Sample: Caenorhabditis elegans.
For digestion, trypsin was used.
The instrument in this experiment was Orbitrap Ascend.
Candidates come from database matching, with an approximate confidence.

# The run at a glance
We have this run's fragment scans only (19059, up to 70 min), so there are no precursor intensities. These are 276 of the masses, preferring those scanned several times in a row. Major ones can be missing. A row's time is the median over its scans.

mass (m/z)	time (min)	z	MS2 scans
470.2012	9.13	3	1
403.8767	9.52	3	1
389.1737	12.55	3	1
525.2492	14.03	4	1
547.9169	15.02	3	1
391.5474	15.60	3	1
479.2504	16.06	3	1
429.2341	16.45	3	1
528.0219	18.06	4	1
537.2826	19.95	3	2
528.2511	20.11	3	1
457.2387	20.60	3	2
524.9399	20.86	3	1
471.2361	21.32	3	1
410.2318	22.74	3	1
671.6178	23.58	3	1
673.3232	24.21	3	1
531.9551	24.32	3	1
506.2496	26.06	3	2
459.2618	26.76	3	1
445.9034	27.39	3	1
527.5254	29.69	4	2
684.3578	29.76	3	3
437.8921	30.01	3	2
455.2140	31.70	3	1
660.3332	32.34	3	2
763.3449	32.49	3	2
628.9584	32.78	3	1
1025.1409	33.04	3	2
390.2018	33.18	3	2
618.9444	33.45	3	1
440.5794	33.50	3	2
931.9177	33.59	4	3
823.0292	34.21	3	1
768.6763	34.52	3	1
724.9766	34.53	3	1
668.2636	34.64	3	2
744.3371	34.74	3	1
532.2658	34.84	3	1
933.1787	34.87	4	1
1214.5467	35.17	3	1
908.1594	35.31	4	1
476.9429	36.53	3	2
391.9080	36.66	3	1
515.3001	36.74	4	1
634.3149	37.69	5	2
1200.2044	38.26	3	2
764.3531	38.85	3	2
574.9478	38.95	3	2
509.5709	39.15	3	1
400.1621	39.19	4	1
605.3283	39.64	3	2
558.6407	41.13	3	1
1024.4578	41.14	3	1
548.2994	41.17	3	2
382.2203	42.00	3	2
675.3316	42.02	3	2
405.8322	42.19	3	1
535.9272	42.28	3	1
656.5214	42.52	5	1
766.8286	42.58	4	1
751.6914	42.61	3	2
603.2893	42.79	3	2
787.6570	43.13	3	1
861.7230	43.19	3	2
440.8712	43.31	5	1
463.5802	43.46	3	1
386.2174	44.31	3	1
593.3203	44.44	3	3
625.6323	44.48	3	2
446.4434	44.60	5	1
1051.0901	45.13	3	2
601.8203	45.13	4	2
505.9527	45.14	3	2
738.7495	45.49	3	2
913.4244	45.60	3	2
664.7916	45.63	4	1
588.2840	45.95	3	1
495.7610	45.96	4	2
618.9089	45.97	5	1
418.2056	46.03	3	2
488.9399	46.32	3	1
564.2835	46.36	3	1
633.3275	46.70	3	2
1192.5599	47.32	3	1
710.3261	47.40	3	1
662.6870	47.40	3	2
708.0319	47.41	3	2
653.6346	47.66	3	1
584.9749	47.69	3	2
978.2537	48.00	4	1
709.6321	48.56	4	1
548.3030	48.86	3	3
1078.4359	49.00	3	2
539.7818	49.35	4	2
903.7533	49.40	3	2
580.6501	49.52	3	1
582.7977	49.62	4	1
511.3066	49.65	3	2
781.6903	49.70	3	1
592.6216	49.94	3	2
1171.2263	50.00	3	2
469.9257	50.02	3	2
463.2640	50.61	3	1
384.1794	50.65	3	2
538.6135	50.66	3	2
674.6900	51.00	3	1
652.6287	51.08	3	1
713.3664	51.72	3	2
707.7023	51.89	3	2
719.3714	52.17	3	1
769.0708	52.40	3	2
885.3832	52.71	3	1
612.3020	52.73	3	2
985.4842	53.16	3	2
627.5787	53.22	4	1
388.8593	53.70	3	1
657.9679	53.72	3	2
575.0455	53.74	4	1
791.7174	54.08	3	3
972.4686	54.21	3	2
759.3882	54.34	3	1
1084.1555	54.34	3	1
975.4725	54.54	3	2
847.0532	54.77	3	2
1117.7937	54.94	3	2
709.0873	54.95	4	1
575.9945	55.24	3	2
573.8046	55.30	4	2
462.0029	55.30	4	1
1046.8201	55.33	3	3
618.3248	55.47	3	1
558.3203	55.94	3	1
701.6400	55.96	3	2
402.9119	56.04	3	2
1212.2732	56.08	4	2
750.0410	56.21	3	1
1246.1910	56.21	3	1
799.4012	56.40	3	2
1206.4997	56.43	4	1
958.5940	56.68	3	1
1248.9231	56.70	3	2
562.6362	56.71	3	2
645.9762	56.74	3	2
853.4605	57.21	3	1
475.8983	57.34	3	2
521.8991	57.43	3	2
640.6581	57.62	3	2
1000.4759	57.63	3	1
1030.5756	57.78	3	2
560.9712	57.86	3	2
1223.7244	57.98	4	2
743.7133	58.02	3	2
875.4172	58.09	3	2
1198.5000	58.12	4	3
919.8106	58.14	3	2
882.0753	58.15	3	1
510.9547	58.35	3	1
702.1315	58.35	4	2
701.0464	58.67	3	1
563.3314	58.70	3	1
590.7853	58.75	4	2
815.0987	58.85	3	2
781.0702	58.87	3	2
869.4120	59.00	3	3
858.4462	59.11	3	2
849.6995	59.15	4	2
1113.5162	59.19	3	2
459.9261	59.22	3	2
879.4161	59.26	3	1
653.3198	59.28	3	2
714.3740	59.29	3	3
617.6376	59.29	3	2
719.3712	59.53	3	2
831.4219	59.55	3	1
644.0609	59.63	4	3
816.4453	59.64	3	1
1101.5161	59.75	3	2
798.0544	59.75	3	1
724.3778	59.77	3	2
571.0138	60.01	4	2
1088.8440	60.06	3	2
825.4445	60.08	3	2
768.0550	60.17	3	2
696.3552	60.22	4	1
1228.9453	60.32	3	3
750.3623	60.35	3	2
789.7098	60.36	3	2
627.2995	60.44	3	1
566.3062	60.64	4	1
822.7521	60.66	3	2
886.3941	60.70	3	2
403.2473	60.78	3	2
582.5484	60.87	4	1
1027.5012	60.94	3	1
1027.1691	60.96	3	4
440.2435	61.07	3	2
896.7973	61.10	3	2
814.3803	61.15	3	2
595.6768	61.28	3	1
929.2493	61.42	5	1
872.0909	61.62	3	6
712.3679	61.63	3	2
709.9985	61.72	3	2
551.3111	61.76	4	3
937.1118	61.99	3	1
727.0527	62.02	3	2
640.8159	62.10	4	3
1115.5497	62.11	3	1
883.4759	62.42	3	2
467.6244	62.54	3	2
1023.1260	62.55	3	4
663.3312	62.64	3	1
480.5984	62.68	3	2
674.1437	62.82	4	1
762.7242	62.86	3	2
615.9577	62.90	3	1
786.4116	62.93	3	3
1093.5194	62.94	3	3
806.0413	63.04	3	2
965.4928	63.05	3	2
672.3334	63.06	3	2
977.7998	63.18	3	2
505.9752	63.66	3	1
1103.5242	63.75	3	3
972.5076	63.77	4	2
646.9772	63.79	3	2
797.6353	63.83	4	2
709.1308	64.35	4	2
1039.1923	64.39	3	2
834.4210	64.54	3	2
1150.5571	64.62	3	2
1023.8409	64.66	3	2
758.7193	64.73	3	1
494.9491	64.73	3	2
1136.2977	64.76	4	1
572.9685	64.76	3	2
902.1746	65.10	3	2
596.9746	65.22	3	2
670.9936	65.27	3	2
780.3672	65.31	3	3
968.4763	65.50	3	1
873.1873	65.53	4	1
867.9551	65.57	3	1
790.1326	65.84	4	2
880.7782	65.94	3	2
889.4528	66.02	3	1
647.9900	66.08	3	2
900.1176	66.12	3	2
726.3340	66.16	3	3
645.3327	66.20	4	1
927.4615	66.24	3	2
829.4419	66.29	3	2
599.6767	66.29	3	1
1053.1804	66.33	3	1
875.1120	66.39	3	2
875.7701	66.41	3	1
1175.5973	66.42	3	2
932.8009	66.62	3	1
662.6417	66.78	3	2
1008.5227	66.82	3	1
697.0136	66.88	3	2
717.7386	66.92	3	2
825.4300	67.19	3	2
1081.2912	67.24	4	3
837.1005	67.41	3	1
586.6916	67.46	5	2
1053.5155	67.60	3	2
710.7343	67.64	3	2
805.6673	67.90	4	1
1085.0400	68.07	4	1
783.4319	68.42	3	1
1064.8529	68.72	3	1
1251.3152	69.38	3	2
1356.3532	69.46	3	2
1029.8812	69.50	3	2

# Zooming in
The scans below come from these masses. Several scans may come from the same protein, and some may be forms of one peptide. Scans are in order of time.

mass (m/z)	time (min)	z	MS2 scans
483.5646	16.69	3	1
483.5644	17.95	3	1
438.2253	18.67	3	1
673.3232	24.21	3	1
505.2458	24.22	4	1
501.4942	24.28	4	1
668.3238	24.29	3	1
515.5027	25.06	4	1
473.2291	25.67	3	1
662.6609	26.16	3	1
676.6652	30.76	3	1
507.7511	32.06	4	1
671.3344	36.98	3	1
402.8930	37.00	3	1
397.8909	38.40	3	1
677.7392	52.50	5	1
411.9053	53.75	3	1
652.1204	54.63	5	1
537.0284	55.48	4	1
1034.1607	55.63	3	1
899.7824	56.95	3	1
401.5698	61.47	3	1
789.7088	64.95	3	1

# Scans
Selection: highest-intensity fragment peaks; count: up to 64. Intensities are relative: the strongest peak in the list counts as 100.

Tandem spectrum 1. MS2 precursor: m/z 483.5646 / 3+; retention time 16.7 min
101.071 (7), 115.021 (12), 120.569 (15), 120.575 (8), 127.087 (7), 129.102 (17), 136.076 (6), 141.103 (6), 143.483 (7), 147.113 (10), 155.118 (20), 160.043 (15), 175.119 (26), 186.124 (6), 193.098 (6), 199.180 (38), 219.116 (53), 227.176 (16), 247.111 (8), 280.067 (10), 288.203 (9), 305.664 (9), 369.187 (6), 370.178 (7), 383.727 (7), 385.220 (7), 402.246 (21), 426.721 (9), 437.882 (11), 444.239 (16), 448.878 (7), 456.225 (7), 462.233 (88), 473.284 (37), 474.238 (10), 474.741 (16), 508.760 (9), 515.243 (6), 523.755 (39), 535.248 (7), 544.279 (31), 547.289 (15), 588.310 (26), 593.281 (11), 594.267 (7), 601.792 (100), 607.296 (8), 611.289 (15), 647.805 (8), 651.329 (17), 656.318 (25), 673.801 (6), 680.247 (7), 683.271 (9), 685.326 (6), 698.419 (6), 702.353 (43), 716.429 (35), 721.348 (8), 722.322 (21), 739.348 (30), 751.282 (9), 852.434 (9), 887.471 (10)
Peak identities:
175.119 → y1
288.203 → y2
402.246 → y3
473.284 → y4
588.310 → y5
702.353 → y6
887.471 → y7
444.239 → y7^2
508.760 → y8^2
544.279 → y9^2
601.792 → y10^2
651.329 → y11^2
247.111 → b2
385.220 → y3-NH3
685.326 → y6-NH3
593.281 → y10-NH3^2
219.116 → a2
462.233 → precursor-CH4SO^3
Peptide: M[Oxidation]VDAEK[Carbamidomethyl]NDANIR
Match probability: 90%
Source protein: Condensin complex subunit 1 (dpy-28, Q9U2M1)

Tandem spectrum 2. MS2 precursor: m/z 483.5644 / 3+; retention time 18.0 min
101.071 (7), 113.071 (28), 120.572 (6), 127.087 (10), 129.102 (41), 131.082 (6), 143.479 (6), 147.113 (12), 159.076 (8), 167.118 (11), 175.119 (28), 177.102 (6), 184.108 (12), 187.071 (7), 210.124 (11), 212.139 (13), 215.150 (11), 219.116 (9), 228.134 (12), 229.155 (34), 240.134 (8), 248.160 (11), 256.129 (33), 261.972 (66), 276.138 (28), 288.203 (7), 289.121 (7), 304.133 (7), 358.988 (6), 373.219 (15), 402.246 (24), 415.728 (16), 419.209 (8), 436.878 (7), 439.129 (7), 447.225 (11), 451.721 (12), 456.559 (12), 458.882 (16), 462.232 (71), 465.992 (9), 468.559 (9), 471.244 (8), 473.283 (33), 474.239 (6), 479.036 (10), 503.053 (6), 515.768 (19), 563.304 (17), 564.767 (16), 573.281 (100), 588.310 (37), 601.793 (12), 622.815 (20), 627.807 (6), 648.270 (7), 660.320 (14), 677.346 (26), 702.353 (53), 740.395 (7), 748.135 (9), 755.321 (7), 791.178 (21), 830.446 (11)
Same precursor as scan 1. A modification may sit on another residue here, which would move the fragments between the two sites. The peaks in common include that scan's y1, y2, y3, y4, y5 and y6.
Peak identities:
175.119 → y1
288.203 → y2
402.246 → y3
473.283 → y4
588.310 → y5
702.353 → y6
830.446 → y7
415.728 → y7^2
515.768 → y9^2
573.281 → y10^2
622.815 → y11^2
304.133 → b2
471.244 → y8-H2O^2
564.767 → y10-NH3^2
240.134 → b2-CH4SO
276.138 → a2
462.232 → precursor-CH4SO^3
Peptide: [Carbamidomethyl]-M[Oxidation]VDAEKNDANIR
Match probability: 90%
Source protein: Condensin complex subunit 1 (dpy-28, Q9U2M1)

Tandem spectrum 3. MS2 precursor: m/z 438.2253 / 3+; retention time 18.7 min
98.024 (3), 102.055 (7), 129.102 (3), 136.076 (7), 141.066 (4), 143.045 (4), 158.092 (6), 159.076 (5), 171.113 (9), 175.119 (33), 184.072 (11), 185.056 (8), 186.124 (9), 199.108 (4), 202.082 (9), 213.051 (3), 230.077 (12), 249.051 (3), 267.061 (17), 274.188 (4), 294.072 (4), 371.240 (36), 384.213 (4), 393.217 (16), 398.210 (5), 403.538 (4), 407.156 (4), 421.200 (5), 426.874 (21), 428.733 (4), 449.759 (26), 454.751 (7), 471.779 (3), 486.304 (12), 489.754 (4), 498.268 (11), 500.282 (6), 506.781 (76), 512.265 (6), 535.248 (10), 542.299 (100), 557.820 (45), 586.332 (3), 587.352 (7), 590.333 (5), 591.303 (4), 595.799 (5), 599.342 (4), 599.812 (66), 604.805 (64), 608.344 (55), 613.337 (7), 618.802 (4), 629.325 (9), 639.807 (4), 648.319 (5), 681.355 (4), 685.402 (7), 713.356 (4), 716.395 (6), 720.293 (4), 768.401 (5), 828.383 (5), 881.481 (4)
Peak identities:
175.119 → y1
274.188 → y2
371.240 → y3
186.124 → y3^2
500.282 → y4
629.325 → y5
393.217 → y6^2
449.759 → y7^2
506.781 → y8^2
542.299 → y9^2
599.812 → y10^2
230.077 → b2
158.092 → y1-NH3
768.401 → y6-NH3
384.213 → y6-H2O^2
881.481 → y7-NH3
498.268 → y8-NH3^2
591.303 → y10-NH3^2
213.051 → b2-NH3
202.082 → a2
102.055 → immonium E
Peptide: NDANIREEPVR
Match probability: 99%
Source protein: Condensin complex subunit 1 (dpy-28, Q9U2M1)

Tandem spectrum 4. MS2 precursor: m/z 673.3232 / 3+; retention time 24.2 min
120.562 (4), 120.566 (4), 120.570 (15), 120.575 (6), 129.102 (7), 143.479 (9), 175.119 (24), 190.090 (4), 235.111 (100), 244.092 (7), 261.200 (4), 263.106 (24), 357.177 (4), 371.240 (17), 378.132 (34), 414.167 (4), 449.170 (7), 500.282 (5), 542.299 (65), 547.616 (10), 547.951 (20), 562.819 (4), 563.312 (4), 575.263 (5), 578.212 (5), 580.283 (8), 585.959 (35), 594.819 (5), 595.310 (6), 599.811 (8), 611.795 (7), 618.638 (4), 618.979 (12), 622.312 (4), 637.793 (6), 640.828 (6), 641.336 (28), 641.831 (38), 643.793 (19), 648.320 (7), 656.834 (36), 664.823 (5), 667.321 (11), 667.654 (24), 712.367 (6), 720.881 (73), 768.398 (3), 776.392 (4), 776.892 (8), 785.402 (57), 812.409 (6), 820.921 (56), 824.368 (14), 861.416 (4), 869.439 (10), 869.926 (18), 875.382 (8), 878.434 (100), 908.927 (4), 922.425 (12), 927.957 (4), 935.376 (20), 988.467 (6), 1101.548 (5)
Relative to scan 3, the neutral mass is about 705.29 Da heavier. The peaks in common include that scan's y1, y3, y4, y9^2 and y10^2. Shifted by that mass: that scan's b2 to 935.376 (b8 here).
Peak identities:
175.119 → y1
371.240 → y3
500.282 → y4
542.299 → y9^2
599.811 → y10^2
656.834 → y11^2
720.881 → y12^2
785.402 → y13^2
820.921 → y14^2
547.616 → y14^3
878.434 → y15^2
585.959 → y15^3
618.979 → y16^3
263.106 → b2
378.132 → b3
449.170 → b4
578.212 → b5
935.376 → b8
824.368 → b14^2
922.425 → b16^2
768.398 → y6-NH3
648.320 → y11-NH3^2
712.367 → y12-NH3^2
776.392 → y13-H2O^2
776.892 → y13-NH3^2
812.409 → y14-NH3^2
869.926 → y15-NH3^2
235.111 → a2
667.321 → precursor-H2O^3
667.654 → precursor-NH3^3
547.951 → y14^3 13C
Peptide: M[Dioxidation]VDAEKNDANIREEPVR
Match probability: 90%
Source protein: Condensin complex subunit 1 (dpy-28, Q9U2M1)

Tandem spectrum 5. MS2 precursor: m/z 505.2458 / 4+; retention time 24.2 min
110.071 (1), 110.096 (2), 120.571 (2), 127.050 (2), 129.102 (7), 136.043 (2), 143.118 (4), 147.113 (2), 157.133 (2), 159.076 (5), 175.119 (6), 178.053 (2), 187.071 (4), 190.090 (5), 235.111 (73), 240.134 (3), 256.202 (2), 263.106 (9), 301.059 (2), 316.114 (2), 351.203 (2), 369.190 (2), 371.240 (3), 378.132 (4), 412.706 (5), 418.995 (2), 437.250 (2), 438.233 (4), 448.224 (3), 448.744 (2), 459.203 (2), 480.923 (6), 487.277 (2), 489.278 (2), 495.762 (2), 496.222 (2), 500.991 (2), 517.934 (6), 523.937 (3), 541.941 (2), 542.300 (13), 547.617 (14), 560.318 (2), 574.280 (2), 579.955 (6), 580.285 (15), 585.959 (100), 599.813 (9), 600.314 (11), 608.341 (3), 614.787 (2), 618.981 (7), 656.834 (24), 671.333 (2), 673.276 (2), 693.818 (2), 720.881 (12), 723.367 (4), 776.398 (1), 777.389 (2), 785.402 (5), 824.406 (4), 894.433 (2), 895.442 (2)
Same neutral mass as scan 4, in a different charge state and at about the same time. Shared peaks include scan 4's y9^2, y10^2, y11^2, y12^2, y13^2, y14^3, y15^3 and y16^3.
Peak identities:
175.119 → y1
371.240 → y3
542.300 → y9^2
599.813 → y10^2
656.834 → y11^2
720.881 → y12^2
480.923 → y12^3
785.402 → y13^2
523.937 → y13^3
547.617 → y14^3
585.959 → y15^3
618.981 → y16^3
263.106 → b2
378.132 → b3
776.398 → y13-H2O^2
136.043 → a1
235.111 → a2
500.991 → precursor-NH3^4
159.076 → DA-CO internal
187.071 → DA internal
316.114 → DAE internal
600.314 → y10^2 13C
Peptide: M[Dioxidation]VDAEKNDANIREEPVR
Match probability: 85%
Not ruled out: something unlisted - 15%
Source protein: Condensin complex subunit 1 (dpy-28, Q9U2M1)

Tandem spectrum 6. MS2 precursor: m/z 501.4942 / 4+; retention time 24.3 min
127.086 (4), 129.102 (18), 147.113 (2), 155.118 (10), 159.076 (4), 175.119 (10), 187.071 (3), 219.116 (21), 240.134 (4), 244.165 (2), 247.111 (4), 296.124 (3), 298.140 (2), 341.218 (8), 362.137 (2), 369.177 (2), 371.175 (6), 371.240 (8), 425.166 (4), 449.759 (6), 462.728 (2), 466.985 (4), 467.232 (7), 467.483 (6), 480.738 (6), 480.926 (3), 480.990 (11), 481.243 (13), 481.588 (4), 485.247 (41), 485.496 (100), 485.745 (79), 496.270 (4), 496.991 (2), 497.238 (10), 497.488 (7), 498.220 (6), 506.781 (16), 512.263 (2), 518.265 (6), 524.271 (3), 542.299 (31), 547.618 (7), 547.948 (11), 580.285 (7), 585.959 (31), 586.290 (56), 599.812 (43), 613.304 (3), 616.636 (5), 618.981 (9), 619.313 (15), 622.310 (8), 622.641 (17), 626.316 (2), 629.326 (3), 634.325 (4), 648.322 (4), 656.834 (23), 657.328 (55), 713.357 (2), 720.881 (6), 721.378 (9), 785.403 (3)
Against scan 1, the neutral mass is about 554.28 Da heavier. Shared peaks include that scan's b2 and y1. Moved by the same mass, divided by the ion's charge: that scan's y7^2 to 721.378 (y12^2 here).
Peak identities:
175.119 → y1
371.240 → y3
629.326 → y5
449.759 → y7^2
506.781 → y8^2
542.299 → y9^2
599.812 → y10^2
657.328 → y11^2
721.378 → y12^2
524.271 → y13^3
547.948 → y14^3
586.290 → y15^3
619.313 → y16^3
247.111 → b2
362.137 → b3
648.322 → y11-H2O^2
298.140 → b3-CH4SO
369.177 → b4-CH4SO
498.220 → b5-CH4SO
626.316 → b6-CH4SO
219.116 → a2
485.496 → precursor-CH4SO^4
496.991 → precursor-H2O^4
497.238 → precursor-NH3^4
485.745 → precursor-CH4SO^4 13C
497.488 → precursor-NH3^4 13C
Peptide: M[Oxidation]VDAEKN[Deamidated]DANIREEPVR
Match probability: 55%
Not ruled out: M[Oxidation]VDAEKNDANIREEPVR at M+1 - 40%
Source protein: Condensin complex subunit 1 (dpy-28, Q9U2M1)

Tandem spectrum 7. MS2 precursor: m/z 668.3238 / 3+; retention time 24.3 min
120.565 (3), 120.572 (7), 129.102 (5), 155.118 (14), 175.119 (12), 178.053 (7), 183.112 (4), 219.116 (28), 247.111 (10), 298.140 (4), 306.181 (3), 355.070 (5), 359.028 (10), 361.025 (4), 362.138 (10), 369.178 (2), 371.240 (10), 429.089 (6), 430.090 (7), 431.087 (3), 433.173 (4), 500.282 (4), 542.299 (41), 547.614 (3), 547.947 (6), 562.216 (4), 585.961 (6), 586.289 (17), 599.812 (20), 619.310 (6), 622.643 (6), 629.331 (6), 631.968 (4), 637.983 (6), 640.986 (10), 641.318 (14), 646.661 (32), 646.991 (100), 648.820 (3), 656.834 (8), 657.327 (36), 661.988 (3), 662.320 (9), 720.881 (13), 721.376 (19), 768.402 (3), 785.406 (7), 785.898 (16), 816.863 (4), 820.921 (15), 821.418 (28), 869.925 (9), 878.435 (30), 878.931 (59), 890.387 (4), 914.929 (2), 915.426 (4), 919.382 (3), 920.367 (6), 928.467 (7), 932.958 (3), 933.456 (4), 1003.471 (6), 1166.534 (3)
Relative to scan 1, the neutral mass is about 554.28 Da heavier. Shared peaks include that scan's b2 and y1. Shifted by that mass, divided by the ion's charge: that scan's y7^2 to 721.376 (y12^2 here), y8^2 to 785.898 (y13^2 here), y9^2 to 821.418 (y14^2 here), y10^2 to 878.931 (y15^2 here), y11^2 to 928.467 (y16^2 here).
Peak identities:
175.119 → y1
371.240 → y3
500.282 → y4
629.331 → y5
542.299 → y9^2
599.812 → y10^2
657.327 → y11^2
721.376 → y12^2
785.898 → y13^2
821.418 → y14^2
547.947 → y14^3
878.931 → y15^2
586.289 → y15^3
928.467 → y16^2
619.310 → y16^3
247.111 → b2
362.138 → b3
433.173 → b4
562.216 → b5
920.367 → b8
816.863 → b14^2
914.929 → b16^2
768.402 → y6-NH3
648.820 → y11-NH3^2
869.925 → y15-H2O^2
183.112 → b2-CH4SO
298.140 → b3-CH4SO
369.178 → b4-CH4SO
219.116 → a2
646.991 → precursor-CH4SO^3
662.320 → precursor-H2O^3
915.426 → b16^2 13C
Peptide: M[Oxidation]VDAEKN[Deamidated]DANIREEPVR
Match probability: 98%
Source protein: Condensin complex subunit 1 (dpy-28, Q9U2M1)

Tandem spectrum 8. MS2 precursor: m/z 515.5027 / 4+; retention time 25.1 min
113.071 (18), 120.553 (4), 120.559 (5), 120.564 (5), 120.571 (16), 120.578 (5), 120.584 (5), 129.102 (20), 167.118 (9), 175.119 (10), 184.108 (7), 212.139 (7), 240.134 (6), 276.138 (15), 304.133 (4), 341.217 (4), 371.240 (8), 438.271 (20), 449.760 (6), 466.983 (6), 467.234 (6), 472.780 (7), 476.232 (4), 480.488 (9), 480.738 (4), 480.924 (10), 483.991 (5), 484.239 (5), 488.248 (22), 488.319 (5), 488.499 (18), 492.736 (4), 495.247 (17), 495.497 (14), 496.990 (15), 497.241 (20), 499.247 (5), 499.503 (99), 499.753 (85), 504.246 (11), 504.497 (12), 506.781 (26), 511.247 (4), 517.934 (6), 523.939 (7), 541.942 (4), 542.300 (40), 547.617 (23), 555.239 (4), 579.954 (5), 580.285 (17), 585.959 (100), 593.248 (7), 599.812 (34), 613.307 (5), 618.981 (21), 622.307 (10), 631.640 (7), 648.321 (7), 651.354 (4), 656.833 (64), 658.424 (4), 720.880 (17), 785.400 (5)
Against scan 7, the neutral mass is about 56.03 Da heavier. Shared peaks include that scan's y1, y3, y9^2 and y10^2.
Peak identities:
175.119 → y1
371.240 → y3
449.760 → y7^2
506.781 → y8^2
542.300 → y9^2
599.812 → y10^2
656.833 → y11^2
720.880 → y12^2
480.924 → y12^3
785.400 → y13^2
523.939 → y13^3
547.617 → y14^3
585.959 → y15^3
618.981 → y16^3
304.133 → b2
648.321 → y11-NH3^2
240.134 → b2-CH4SO
555.239 → b5-CH4SO
276.138 → a2
499.503 → precursor-CH4SO^4
511.247 → precursor-NH3^4
499.753 → precursor-CH4SO^4 13C
Peptide: [Carbamidomethyl]-M[Oxidation]VDAEKNDANIREEPVR
Match probability: 75%
Not ruled out: M[Oxidation]VD[Carbamidomethyl]AEKNDANIREEPVR - 10%; something unlisted - 15%
Source protein: Condensin complex subunit 1 (dpy-28, Q9U2M1), if the peptide is right

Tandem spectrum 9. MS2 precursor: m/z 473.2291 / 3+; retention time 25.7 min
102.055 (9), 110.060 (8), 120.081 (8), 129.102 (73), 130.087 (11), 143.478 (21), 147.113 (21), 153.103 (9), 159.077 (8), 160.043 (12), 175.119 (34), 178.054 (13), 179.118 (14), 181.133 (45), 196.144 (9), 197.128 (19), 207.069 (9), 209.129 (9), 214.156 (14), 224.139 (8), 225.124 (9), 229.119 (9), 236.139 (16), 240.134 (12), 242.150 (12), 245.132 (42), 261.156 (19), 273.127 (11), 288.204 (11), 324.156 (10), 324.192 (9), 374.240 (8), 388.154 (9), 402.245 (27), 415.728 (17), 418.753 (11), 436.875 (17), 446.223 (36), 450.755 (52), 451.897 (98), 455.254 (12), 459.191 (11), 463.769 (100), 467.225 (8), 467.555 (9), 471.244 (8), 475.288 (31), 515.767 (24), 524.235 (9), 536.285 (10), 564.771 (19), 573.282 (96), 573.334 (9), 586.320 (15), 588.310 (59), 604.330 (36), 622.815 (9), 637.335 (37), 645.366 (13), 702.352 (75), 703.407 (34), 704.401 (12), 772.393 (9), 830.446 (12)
Relative to scan 2, the neutral mass is about 31.01 Da lighter. Shared peaks include scan 2's y3, y5, y6, y7, y7^2, y9^2, y10^2 and y11^2. Moved by the same mass: scan 2's b2 to 273.127.
Peak identities:
175.119 → y1
288.204 → y2
402.245 → y3
588.310 → y5
702.352 → y6
830.446 → y7
415.728 → y7^2
515.767 → y9^2
573.282 → y10^2
622.815 → y11^2
273.127 → b2
388.154 → b3
459.191 → b4
471.244 → y8-H2O^2
564.771 → y10-NH3^2
209.129 → b2-CH4SO
324.156 → b3-CH4SO
524.235 → b5-CH4SO
245.132 → a2
451.897 → precursor-CH4SO^3
467.225 → precursor-H2O^3
467.555 → precursor-NH3^3
102.055 → immonium E
Peptide: [Delta:H(2)C(2)]-M[Oxidation]VDAEKNDANIR
Match probability: 90%
Source protein: Condensin complex subunit 1 (dpy-28, Q9U2M1)

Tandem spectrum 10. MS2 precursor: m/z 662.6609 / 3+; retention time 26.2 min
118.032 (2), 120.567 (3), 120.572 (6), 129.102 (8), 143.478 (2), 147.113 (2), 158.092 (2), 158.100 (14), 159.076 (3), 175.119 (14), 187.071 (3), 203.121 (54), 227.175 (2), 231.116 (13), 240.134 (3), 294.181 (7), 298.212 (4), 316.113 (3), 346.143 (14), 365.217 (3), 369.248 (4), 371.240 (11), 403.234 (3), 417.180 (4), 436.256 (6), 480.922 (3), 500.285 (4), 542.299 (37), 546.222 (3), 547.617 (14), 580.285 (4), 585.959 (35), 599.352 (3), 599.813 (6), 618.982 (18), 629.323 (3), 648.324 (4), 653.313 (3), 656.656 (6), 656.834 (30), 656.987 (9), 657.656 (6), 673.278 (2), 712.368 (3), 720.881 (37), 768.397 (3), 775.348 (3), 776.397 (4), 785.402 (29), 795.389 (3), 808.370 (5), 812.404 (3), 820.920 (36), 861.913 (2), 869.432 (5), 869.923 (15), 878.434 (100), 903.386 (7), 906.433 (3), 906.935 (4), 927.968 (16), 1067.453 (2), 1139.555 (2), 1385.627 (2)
Against scan 4, this peptide measures about 31.99 Da lighter. The peaks in common include scan 4's y11^2, y12^2, y13^2, y14^2, y14^3, y15^2, y15^3 and y16^3. Shifted by that mass: scan 4's b2 to 231.116, b3 to 346.143, b4 to 417.180, b5 to 546.222, b8 to 903.386.
Peak identities:
175.119 → y1
371.240 → y3
500.285 → y4
629.323 → y5
542.299 → y9^2
599.813 → y10^2
656.834 → y11^2
720.881 → y12^2
785.402 → y13^2
820.920 → y14^2
547.617 → y14^3
878.434 → y15^2
585.959 → y15^3
927.968 → y16^2
618.982 → y16^3
231.116 → b2
346.143 → b3
417.180 → b4
546.222 → b5
903.386 → b8
808.370 → b14^2
906.433 → b16^2
158.092 → y1-NH3
768.397 → y6-NH3
648.324 → y11-NH3^2
712.368 → y12-NH3^2
776.397 → y13-H2O^2
812.404 → y14-NH3^2
869.432 → y15-H2O^2
869.923 → y15-NH3^2
203.121 → a2
656.656 → precursor-H2O^3
656.987 → precursor-NH3^3
159.076 → DA-CO internal
187.071 → DA internal
316.113 → DAE internal
906.935 → b16^2 13C
Peptide: MVDAEKNDANIREEPVR
Match probability: 99%
Source protein: Condensin complex subunit 1 (dpy-28, Q9U2M1)

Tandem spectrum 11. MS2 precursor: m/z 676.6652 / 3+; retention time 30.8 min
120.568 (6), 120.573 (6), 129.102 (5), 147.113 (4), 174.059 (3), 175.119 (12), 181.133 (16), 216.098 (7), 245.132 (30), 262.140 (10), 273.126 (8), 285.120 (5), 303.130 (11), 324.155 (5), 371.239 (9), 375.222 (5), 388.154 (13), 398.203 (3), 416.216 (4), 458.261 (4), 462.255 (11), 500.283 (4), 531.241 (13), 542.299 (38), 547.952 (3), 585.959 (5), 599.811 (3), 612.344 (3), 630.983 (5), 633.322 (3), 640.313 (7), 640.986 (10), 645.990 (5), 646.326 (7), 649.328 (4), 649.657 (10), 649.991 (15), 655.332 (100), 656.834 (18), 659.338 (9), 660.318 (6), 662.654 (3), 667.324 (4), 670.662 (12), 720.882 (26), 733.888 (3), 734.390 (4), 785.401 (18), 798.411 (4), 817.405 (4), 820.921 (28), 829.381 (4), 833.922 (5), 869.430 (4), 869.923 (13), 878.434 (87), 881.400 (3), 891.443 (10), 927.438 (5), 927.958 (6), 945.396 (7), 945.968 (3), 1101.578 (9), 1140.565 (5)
Relative to scan 9, this peptide measures about 610.31 Da heavier. Recurring here: that scan's b2, b3 and y1. Moved by the same mass, divided by the ion's charge: that scan's y7^2 to 720.882 (y12^2 here), y9^2 to 820.921 (y14^2 here), y10^2 to 878.434 (y15^2 here).
Peak identities:
175.119 → y1
371.239 → y3
500.283 → y4
542.299 → y9^2
599.811 → y10^2
656.834 → y11^2
720.882 → y12^2
785.401 → y13^2
820.921 → y14^2
878.434 → y15^2
585.959 → y15^3
174.059 → b1
273.126 → b2
388.154 → b3
945.396 → b8
829.381 → b14^2
927.438 → b16^2
869.430 → y15-H2O^2
869.923 → y15-NH3^2
324.155 → b3-CH4SO
881.400 → b8-CH4SO
245.132 → a2
655.332 → precursor-CH4SO^3
670.662 → precursor-H2O^3
Peptide: [Delta:H(2)C(2)]-M[Oxidation]VDAEKNDANIREEPVR
Match probability: 90%
Source protein: Condensin complex subunit 1 (dpy-28, Q9U2M1)

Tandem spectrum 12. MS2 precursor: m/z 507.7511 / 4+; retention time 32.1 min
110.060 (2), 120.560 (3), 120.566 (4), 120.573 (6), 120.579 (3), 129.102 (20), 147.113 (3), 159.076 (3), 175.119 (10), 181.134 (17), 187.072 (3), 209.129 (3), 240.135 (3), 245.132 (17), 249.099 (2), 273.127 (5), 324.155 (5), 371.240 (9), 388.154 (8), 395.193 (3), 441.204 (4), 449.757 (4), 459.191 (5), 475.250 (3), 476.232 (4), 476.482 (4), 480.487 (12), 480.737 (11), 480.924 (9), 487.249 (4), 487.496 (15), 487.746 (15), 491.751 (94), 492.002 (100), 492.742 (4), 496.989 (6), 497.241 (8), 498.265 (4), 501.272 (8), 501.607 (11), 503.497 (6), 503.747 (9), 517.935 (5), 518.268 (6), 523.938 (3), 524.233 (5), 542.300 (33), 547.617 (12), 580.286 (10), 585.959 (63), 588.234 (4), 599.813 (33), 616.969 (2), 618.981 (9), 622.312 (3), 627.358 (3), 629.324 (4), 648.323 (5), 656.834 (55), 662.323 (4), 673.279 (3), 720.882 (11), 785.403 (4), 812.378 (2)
Compared with scan 10, the neutral mass is about 42.01 Da heavier. The peaks in common include that scan's y9^2, y10^2, y11^2, y12^2, y13^2, y14^3, y15^3 and y16^3. Moved by the same mass: scan 10's b2 to 273.127, b3 to 388.154, b4 to 459.191, b5 to 588.234.
Peak identities:
175.119 → y1
371.240 → y3
629.324 → y5
449.757 → y7^2
542.300 → y9^2
599.813 → y10^2
656.834 → y11^2
720.882 → y12^2
480.924 → y12^3
785.403 → y13^2
523.938 → y13^3
547.617 → y14^3
585.959 → y15^3
618.981 → y16^3
273.127 → b2
388.154 → b3
459.191 → b4
588.234 → b5
498.265 → y8-NH3^2
648.323 → y11-NH3^2
245.132 → a2
503.497 → precursor-NH3^4
159.076 → DA-CO internal
187.072 → DA internal
503.747 → precursor-NH3^4 13C
Peptide: [Acetyl]-MVDAEKNDANIREEPVR
Match probability: 85%
Not ruled out: something unlisted - 15%
Source protein: Condensin complex subunit 1 (dpy-28, Q9U2M1)

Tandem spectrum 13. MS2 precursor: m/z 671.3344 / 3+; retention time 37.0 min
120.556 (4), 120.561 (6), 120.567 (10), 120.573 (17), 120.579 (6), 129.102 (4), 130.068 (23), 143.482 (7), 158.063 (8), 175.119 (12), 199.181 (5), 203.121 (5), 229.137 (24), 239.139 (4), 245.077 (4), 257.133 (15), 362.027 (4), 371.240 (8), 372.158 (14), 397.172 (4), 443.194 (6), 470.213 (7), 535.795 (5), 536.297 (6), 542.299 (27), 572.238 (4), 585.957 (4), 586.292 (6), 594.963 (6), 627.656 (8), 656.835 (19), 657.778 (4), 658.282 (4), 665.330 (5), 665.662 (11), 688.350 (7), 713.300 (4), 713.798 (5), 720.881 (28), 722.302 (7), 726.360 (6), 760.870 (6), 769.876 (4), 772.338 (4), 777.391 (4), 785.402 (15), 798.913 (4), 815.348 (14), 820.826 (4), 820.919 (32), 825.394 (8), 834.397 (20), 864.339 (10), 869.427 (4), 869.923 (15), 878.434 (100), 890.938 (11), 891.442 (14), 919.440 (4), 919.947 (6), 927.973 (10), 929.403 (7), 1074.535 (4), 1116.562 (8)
Compared with scan 11, this peptide measures about 15.99 Da lighter. The peaks in common include that scan's y3, y9^2, y11^2, y12^2, y13^2, y14^2, y15^2 and y15^3. Shifted by that mass, divided by the ion's charge: that scan's b1 to 158.063, b2 to 257.133, b3 to 372.158, b8 to 929.403, b16^2 to 919.440.
Peak identities:
175.119 → y1
371.240 → y3
542.299 → y9^2
656.835 → y11^2
720.881 → y12^2
785.402 → y13^2
820.919 → y14^2
878.434 → y15^2
585.957 → y15^3
927.973 → y16^2
158.063 → b1
257.133 → b2
372.158 → b3
443.194 → b4
572.238 → b5
929.403 → b8
919.440 → b16^2
869.427 → y15-H2O^2
130.068 → a1
229.137 → a2
665.330 → precursor-H2O^3
665.662 → precursor-NH3^3
586.292 → y15^3 13C
919.947 → b16^2 13C
Peptide: [Delta:H(2)C(2)]-MVDAEKNDANIREEPVR
Match probability: 85%
Not ruled out: something unlisted - 15%
Source protein: Condensin complex subunit 1 (dpy-28, Q9U2M1)

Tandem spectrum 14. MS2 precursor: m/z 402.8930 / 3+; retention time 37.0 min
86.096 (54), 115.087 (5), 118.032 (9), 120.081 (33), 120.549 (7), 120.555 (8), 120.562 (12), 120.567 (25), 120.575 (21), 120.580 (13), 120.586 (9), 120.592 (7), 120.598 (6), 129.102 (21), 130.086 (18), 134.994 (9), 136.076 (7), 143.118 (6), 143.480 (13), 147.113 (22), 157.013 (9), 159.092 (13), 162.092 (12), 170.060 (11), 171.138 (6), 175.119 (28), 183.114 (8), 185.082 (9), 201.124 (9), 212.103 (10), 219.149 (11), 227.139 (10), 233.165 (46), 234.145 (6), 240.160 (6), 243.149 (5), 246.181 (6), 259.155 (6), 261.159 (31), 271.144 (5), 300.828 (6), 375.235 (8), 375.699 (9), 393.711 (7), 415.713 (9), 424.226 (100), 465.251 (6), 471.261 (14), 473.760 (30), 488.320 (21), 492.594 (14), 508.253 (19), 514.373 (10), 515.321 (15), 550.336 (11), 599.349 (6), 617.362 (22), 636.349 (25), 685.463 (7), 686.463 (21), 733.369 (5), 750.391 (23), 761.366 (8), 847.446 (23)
Peak identities:
175.119 → y1
508.253 → y4
636.349 → y5
750.391 → y6
375.699 → y6^2
847.446 → y7
424.226 → y7^2
473.760 → y8^2
261.159 → b2
733.369 → y6-NH3
415.713 → y7-NH3^2
465.251 → y8-NH3^2
243.149 → b2-H2O
233.165 → a2
212.103 → PN internal
86.096 → immonium L/I
120.081 → immonium F
Peptide: LFVPNKLM[Dioxidation]GR
Match probability: 85%
Not ruled out: something unlisted - 15%
Source protein: Condensin complex subunit 1 (dpy-28, Q9U2M1)

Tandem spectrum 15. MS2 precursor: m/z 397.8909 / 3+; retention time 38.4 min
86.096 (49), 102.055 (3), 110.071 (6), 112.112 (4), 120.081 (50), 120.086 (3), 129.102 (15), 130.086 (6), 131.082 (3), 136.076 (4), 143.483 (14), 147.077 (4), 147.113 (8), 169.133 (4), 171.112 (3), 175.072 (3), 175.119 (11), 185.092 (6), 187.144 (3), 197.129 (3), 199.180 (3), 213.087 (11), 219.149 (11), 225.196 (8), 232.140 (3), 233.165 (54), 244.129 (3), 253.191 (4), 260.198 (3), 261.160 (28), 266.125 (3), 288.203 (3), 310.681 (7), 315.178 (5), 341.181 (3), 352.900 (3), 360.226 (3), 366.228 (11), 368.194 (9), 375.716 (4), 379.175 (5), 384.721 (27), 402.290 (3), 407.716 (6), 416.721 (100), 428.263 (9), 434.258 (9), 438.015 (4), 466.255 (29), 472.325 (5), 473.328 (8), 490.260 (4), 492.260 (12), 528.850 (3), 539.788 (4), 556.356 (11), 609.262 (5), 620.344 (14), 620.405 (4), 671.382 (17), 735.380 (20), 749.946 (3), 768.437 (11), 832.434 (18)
Compared with scan 14, the neutral mass is about 15.01 Da lighter. Recurring here: that scan's b2 and y1. Shifted by that mass, divided by the ion's charge: that scan's y6 to 735.380, y6^2 to 368.194, y7 to 832.434, y7^2 to 416.721, y8^2 to 466.255.
Peak identities:
175.119 → y1
232.140 → y2
379.175 → y3
492.260 → y4
310.681 → y5^2
735.380 → y6
368.194 → y6^2
832.434 → y7
416.721 → y7^2
466.255 → y8^2
539.788 → y9^2
261.160 → b2
360.226 → b3
315.178 → y3-CH4SO
428.263 → y4-CH4SO
556.356 → y5-CH4SO
671.382 → y6-CH4SO
768.437 → y7-CH4SO
384.721 → y7-CH4SO^2
434.258 → y8-CH4SO^2
233.165 → a2
169.133 → VP-CO internal
185.092 → PN[Deamidated]-CO internal
197.129 → VP internal
213.087 → PN[Deamidated] internal
244.129 → N[Deamidated]K internal
341.181 → PN[Deamidated]K internal
86.096 → immonium L/I
120.081 → immonium F
Peptide: LFVPN[Deamidated]KLM[Oxidation]GR
Match probability: 99%
Source protein: Condensin complex subunit 1 (dpy-28, Q9U2M1)

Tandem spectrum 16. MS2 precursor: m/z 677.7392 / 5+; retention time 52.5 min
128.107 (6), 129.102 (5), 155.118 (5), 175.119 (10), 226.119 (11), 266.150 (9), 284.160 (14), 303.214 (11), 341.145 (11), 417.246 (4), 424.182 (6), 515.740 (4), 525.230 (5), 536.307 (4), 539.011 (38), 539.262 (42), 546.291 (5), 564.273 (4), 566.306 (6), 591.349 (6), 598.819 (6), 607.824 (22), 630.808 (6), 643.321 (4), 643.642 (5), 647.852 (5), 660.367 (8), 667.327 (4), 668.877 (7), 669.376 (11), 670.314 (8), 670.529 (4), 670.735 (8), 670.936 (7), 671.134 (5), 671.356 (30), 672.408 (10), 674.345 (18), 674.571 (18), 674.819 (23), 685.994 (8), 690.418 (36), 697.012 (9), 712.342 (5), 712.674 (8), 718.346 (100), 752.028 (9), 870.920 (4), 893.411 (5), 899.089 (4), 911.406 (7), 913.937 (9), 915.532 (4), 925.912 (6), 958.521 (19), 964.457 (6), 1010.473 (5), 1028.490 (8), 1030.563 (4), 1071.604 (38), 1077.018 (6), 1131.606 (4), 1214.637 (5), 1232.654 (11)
Peak identities:
175.119 → y1
303.214 → y2
911.406 → y7
1010.473 → y8
630.808 → y10^2
913.937 → y15^2
964.457 → y16^2
1028.490 → y18^2
685.994 → y18^3
1077.018 → y19^2
718.346 → y19^3
752.028 → y20^3
899.089 → y24^3
591.349 → b5
690.418 → b6
915.532 → b8
1030.563 → b9
1131.606 → b10
566.306 → b10^2
1232.654 → b11
672.408 → b6-H2O
1214.637 → b11-H2O
607.824 → b11-H2O^2
226.119 → PQ internal
341.145 → PQD internal
Peptide: KTIFTVPQDTTPGATSNDLHHLVSVM[Oxidation]C[Carbamidomethyl]DKR
Match probability: 90%
Source protein: Condensin complex subunit 1 (dpy-28, Q9U2M1)

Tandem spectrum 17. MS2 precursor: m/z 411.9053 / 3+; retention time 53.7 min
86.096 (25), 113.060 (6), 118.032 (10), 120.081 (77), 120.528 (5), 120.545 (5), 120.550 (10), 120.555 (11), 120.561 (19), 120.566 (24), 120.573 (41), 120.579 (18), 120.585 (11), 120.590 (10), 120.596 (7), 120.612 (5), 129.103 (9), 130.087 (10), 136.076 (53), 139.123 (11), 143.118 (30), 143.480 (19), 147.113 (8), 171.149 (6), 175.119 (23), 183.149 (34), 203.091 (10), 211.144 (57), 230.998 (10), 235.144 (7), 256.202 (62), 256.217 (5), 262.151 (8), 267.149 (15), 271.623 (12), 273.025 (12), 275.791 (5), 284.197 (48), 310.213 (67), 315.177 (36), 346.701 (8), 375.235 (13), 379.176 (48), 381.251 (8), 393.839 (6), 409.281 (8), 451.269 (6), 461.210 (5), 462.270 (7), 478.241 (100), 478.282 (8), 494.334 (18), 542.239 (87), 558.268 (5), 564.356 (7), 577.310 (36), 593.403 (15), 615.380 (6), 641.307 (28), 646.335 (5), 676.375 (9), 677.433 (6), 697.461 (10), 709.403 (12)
Peak identities:
175.119 → y1
379.176 → y3
542.239 → y4
271.623 → y4^2
641.307 → y5
284.197 → b2
381.251 → b3
494.334 → b4
593.403 → b5
315.177 → y3-CH4SO
478.241 → y4-CH4SO
577.310 → y5-CH4SO
676.375 → y6-CH4SO
143.118 → a1
256.202 → a2
310.213 → PIV internal
409.281 → PIVV internal
86.096 → immonium L/I
136.076 → immonium Y
Peptide: [Carbamidomethyl]-LLPIVVYGM[Oxidation]R
Match probability: 60%
Not ruled out: something unlisted - 40%
Source protein: Condensin complex subunit 1 (dpy-28, Q9U2M1), if the peptide is right

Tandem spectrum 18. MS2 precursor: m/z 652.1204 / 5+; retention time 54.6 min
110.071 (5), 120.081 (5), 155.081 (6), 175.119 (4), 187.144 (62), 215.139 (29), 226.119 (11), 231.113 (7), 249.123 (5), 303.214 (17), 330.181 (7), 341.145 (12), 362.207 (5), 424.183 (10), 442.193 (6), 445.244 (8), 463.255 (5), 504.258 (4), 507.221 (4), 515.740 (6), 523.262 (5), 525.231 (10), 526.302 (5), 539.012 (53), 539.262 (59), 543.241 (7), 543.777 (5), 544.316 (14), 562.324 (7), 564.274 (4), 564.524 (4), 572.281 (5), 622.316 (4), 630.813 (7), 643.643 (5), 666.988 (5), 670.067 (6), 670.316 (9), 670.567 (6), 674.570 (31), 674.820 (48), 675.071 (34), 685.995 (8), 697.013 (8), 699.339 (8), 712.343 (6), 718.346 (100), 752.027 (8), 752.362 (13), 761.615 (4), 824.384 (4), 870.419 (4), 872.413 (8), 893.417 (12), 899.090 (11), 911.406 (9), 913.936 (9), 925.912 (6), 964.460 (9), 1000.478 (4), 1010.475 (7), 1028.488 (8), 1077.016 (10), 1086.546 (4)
Relative to scan 16, the neutral mass is about 128.09 Da lighter. Recurring here: that scan's y15^2, y16^2, y18^2, y18^3, y19^2, y19^3, y20^3 and y24^3. Moved by the same mass: that scan's b5 to 463.255 (b4 here), b6 to 562.324 (b5 here).
Peak identities:
175.119 → y1
303.214 → y2
911.406 → y7
1010.475 → y8
630.813 → y10^2
699.339 → y11^2
504.258 → y12^3
870.419 → y14^2
913.936 → y15^2
964.460 → y16^2
666.988 → y17^3
1028.488 → y18^2
685.995 → y18^3
1077.016 → y19^2
718.346 → y19^3
752.027 → y20^3
899.090 → y24^3
215.139 → b2
362.207 → b3
463.255 → b4
562.324 → b5
445.244 → b4-H2O
544.316 → b5-H2O
1086.546 → b10-H2O
187.144 → a2
155.081 → PG internal
226.119 → PQ internal
231.113 → FT-H2O internal
249.123 → FT internal
341.145 → PQD internal
442.193 → PQDT internal
543.241 → PQDTT internal
110.071 → immonium H
120.081 → immonium F
752.362 → y20^3 13C
Peptide: TIFTVPQDTTPGATSNDLHHLVSVM[Oxidation]C[Carbamidomethyl]DKR
Match probability: 99%
Source protein: Condensin complex subunit 1 (dpy-28, Q9U2M1)

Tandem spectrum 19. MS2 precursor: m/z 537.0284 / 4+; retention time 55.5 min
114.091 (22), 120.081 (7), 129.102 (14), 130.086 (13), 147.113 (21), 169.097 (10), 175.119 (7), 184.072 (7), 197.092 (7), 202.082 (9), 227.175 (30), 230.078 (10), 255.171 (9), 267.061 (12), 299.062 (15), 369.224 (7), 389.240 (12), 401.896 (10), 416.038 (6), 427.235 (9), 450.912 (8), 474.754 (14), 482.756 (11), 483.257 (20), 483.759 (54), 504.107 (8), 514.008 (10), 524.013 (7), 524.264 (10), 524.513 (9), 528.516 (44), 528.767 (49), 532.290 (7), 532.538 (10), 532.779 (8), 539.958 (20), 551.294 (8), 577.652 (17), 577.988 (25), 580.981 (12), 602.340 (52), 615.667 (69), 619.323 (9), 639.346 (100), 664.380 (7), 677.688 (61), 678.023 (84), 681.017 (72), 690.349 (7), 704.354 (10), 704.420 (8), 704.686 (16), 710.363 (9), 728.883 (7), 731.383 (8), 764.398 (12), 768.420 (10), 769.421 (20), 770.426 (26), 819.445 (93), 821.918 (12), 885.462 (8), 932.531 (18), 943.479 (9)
Peak identities:
147.113 → y1
389.240 → y3
602.340 → y10^2
401.896 → y10^3
731.383 → y12^2
539.958 → y13^3
577.652 → y14^3
615.667 → y15^3
639.346 → y16^3
677.688 → y17^3
230.078 → b2
129.102 → y1-H2O
130.086 → y1-NH3
202.082 → a2
120.081 → immonium F
577.988 → y14^3 13C
678.023 → y17^3 13C
Peptide: NDANIREEPVRFLSDLEK
Match probability: 99%
Source protein: Condensin complex subunit 1 (dpy-28, Q9U2M1)

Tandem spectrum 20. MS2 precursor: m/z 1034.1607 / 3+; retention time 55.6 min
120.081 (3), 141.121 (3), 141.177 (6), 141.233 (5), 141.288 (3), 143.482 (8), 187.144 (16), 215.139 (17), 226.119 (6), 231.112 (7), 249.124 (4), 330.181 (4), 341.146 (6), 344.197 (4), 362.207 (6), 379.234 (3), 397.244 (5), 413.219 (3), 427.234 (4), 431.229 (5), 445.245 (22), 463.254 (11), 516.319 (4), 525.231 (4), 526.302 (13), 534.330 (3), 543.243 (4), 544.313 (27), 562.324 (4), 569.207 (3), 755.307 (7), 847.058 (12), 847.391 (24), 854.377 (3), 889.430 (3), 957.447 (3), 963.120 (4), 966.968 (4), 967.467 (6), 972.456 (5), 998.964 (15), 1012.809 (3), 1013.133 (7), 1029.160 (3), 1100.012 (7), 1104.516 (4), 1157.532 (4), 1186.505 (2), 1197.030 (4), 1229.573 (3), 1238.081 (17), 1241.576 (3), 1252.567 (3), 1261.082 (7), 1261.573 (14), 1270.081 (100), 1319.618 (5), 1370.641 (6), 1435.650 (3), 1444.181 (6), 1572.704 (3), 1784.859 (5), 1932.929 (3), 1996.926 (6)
Relative to scan 18, this peptide measures about 156.11 Da lighter. Recurring here: that scan's b2, b3, b4 and b5. Moved by the same mass, divided by the ion's charge: that scan's y7 to 755.307 (y6 here), y8 to 854.377 (y7 here), y19^2 to 998.964 (y18^2 here).
Peak identities:
569.207 → y4
755.307 → y6
854.377 → y7
967.467 → y8
1104.516 → y9
1241.576 → y10
998.964 → y18^2
1100.012 → y20^2
1157.532 → y21^2
1270.081 → y23^2
1319.618 → y24^2
215.139 → b2
362.207 → b3
463.254 → b4
562.324 → b5
1932.929 → y18-CH4SO
966.968 → y18-CH4SO^2
1238.081 → y23-CH4SO^2
1261.082 → y23-H2O^2
1261.573 → y23-NH3^2
344.197 → b3-H2O
445.245 → b4-H2O
544.313 → b5-H2O
187.144 → a2
534.330 → a5
226.119 → PQ internal
231.112 → FT-H2O internal
249.124 → FT internal
341.146 → PQD internal
543.243 → PQDTT internal
120.081 → immonium F
Peptide: TIFTVPQDTTPGATSNDLHHLVSVM[Oxidation]C[Carbamidomethyl]DK
Match probability: 90%
Source protein: Condensin complex subunit 1 (dpy-28, Q9U2M1)

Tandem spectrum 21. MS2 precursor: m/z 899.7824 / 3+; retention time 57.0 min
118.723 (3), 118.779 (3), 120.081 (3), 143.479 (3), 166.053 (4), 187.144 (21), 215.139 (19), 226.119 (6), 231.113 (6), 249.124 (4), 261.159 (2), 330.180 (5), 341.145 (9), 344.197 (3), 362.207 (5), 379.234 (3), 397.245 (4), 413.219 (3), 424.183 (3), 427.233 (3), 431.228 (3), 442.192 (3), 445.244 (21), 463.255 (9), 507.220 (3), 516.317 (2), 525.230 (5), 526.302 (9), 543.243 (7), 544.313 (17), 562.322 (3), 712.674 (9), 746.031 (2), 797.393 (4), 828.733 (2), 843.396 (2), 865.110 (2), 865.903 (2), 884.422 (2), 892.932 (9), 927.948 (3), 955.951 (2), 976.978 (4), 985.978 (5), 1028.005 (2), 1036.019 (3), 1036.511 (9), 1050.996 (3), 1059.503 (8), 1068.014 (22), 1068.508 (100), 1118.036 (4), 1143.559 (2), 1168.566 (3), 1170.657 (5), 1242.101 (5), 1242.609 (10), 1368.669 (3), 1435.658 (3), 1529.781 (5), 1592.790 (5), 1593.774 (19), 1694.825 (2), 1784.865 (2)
Against scan 20, this peptide measures about 403.13 Da lighter. Recurring here: scan 20's b2, b3, b4 and b5. Moved by the same mass, divided by the ion's charge: scan 20's y18^2 to 797.393 (y15^2 here), y21^2 to 955.951 (y18^2 here), y23^2 to 1068.508 (y20^2 here), y24^2 to 1118.036 (y21^2 here).
Peak identities:
166.053 → y1
1368.669 → y12
1593.774 → y15
797.393 → y15^2
1694.825 → y16
955.951 → y18^2
1068.508 → y20^2
1118.036 → y21^2
1168.566 → y22^2
1242.101 → y23^2
215.139 → b2
362.207 → b3
463.255 → b4
562.322 → b5
1529.781 → y15-CH4SO
1036.511 → y20-CH4SO^2
1059.503 → y20-H2O^2
344.197 → b3-H2O
445.244 → b4-H2O
544.313 → b5-H2O
187.144 → a2
226.119 → PQ internal
231.113 → FT-H2O internal
249.124 → FT internal
261.159 → IF internal
341.145 → PQD internal
442.192 → PQDT internal
543.243 → PQDTT internal
120.081 → immonium F
1242.609 → y23^2 13C
Peptide: TIFTVPQDTTPGATSNDLHHLVSVM[Oxidation]
Match probability: 70%
Not ruled out: TIFTVPQDTTP[Oxidation]GATSNDLHHLVSVM - 5%; TIFTVPQDTTPGATSNDLH[Oxidation]HLVSVM - 5%; TIFTVPQDTTPGATSNDLHH[Oxidation]LVSVM - 5%
Source protein: Condensin complex subunit 1 (dpy-28, Q9U2M1)

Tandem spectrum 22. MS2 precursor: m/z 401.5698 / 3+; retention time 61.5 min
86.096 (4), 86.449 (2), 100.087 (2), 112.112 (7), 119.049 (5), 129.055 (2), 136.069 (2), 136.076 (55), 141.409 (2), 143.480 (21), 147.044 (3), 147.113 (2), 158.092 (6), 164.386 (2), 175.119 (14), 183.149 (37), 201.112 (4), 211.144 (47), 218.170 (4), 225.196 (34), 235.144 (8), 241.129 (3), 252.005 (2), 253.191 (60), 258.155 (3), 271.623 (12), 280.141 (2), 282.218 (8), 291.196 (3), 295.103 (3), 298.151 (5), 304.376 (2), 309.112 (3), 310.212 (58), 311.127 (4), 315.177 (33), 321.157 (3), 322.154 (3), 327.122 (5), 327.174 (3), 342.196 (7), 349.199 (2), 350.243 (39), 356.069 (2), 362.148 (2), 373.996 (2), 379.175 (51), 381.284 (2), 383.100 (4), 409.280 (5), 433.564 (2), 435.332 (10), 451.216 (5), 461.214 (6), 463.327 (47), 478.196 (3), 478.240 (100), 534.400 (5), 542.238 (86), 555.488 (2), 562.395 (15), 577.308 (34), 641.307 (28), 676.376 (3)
Peak identities:
175.119 → y1
322.154 → y2
379.175 → y3
542.238 → y4
271.623 → y4^2
641.307 → y5
321.157 → y5^2
253.191 → b2
350.243 → b3
463.327 → b4
562.395 → b5
158.092 → y1-NH3
258.155 → y2-CH4SO
315.177 → y3-CH4SO
362.148 → y3-NH3
478.240 → y4-CH4SO
577.308 → y5-CH4SO
676.376 → y6-CH4SO
112.112 → a1
225.196 → a2
435.332 → a4
534.400 → a5
183.149 → LP-CO internal
211.144 → LP internal
310.212 → PIV internal
409.280 → PIVV internal
86.096 → immonium L/I
136.076 → immonium Y
Peptide: [Delta:H(2)C(2)]-LLPIVVYGM[Oxidation]R
Match probability: 90%
Source protein: Condensin complex subunit 1 (dpy-28, Q9U2M1)

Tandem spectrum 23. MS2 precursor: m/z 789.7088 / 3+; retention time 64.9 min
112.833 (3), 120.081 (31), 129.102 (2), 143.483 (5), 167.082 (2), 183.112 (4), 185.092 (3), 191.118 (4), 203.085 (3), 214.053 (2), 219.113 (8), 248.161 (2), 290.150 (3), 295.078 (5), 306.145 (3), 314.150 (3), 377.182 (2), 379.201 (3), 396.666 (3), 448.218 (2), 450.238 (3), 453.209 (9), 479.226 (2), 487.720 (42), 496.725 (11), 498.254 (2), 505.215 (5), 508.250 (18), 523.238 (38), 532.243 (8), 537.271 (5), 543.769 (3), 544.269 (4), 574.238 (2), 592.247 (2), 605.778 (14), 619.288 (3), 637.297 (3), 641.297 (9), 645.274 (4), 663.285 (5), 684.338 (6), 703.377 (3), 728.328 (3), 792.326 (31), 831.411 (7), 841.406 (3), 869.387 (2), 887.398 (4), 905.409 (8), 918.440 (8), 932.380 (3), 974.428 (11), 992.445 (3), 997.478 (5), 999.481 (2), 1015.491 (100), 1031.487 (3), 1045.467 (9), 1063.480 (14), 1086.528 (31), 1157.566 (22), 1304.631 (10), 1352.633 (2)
Peak identities:
248.161 → y2
379.201 → y3
450.238 → y4
537.271 → y5
684.338 → y6
831.411 → y7
918.440 → y8
1015.491 → y9
508.250 → y9^2
1086.528 → y10
543.769 → y10^2
1157.566 → y11
1304.631 → y12
295.078 → b2
505.215 → b4
592.247 → b5
663.285 → b6
792.326 → b7
905.409 → b8
992.445 → b9
1063.480 → b10
1352.633 → b13
129.102 → y1-H2O
997.478 → y9-H2O
574.238 → b5-H2O
645.274 → b6-H2O
728.328 → b7-CH4SO
887.398 → b8-H2O
974.428 → b9-H2O
999.481 → b10-CH4SO
1045.467 → b10-H2O
167.082 → PS-H2O internal
185.092 → PS internal
191.118 → AF-CO internal
203.085 → AM internal
219.113 → AF internal
290.150 → AFA internal
306.145 → SAF internal
377.182 → SAFA internal
479.226 → PSFF internal
498.254 → PLSAE internal
637.297 → PSFFSA internal
120.081 → immonium F
544.269 → y10^2 13C
Peptide: M[Oxidation]M[Oxidation]PLSAEISAFAAPSFFSAMTK
Match probability: 99%
Source protein: Condensin complex subunit 1 (dpy-28, Q9U2M1)

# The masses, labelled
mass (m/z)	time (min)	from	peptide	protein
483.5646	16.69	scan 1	M[Oxidation]VDAEK[Carbamidomethyl]NDANIR	dpy-28
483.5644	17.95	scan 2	[Carbamidomethyl]-M[Oxidation]VDAEKNDANIR	dpy-28
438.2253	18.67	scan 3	NDANIREEPVR	dpy-28
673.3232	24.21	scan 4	M[Dioxidation]VDAEKNDANIREEPVR	dpy-28
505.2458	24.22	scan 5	M[Dioxidation]VDAEKNDANIREEPVR	dpy-28
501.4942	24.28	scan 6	M[Oxidation]VDAEKN[Deamidated]DANIREEPVR (uncertain)	dpy-28
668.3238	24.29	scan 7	M[Oxidation]VDAEKN[Deamidated]DANIREEPVR	dpy-28
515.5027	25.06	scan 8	[Carbamidomethyl]-M[Oxidation]VDAEKNDANIREEPVR (uncertain)	dpy-28, if the peptide is right
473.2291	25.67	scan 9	[Delta:H(2)C(2)]-M[Oxidation]VDAEKNDANIR	dpy-28
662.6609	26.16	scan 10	MVDAEKNDANIREEPVR	dpy-28
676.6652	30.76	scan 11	[Delta:H(2)C(2)]-M[Oxidation]VDAEKNDANIREEPVR	dpy-28
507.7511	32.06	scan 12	[Acetyl]-MVDAEKNDANIREEPVR	dpy-28
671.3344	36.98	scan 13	[Delta:H(2)C(2)]-MVDAEKNDANIREEPVR	dpy-28
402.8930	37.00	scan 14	LFVPNKLM[Dioxidation]GR	dpy-28
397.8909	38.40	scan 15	LFVPN[Deamidated]KLM[Oxidation]GR	dpy-28
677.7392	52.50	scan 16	KTIFTVPQDTTPGATSNDLHHLVSVM[Oxidation]C[Carbamidomethyl]DKR	dpy-28
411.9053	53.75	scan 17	[Carbamidomethyl]-LLPIVVYGM[Oxidation]R (uncertain)	dpy-28, if the peptide is right
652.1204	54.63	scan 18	TIFTVPQDTTPGATSNDLHHLVSVM[Oxidation]C[Carbamidomethyl]DKR	dpy-28
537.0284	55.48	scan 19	NDANIREEPVRFLSDLEK	dpy-28
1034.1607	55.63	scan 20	TIFTVPQDTTPGATSNDLHHLVSVM[Oxidation]C[Carbamidomethyl]DK	dpy-28
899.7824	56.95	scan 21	TIFTVPQDTTPGATSNDLHHLVSVM[Oxidation] (site uncertain)	dpy-28
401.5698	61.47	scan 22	[Delta:H(2)C(2)]-LLPIVVYGM[Oxidation]R	dpy-28
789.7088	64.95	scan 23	M[Oxidation]M[Oxidation]PLSAEISAFAAPSFFSAMTK	dpy-28

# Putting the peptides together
- Scans 1, 2, 3, 4, 5, 6, 7, 9, 10, 11, 12, 13, 14, 15, 16, 18, 19, 20, 21, 22 and 23: 11 peptides of Condensin complex subunit 1 (dpy-28, Q9U2M1). These scans cover residues 1055-1078, 1084-1133 and 1152-1173 of its 1499 residues. Scans 8 and 17 may belong here too.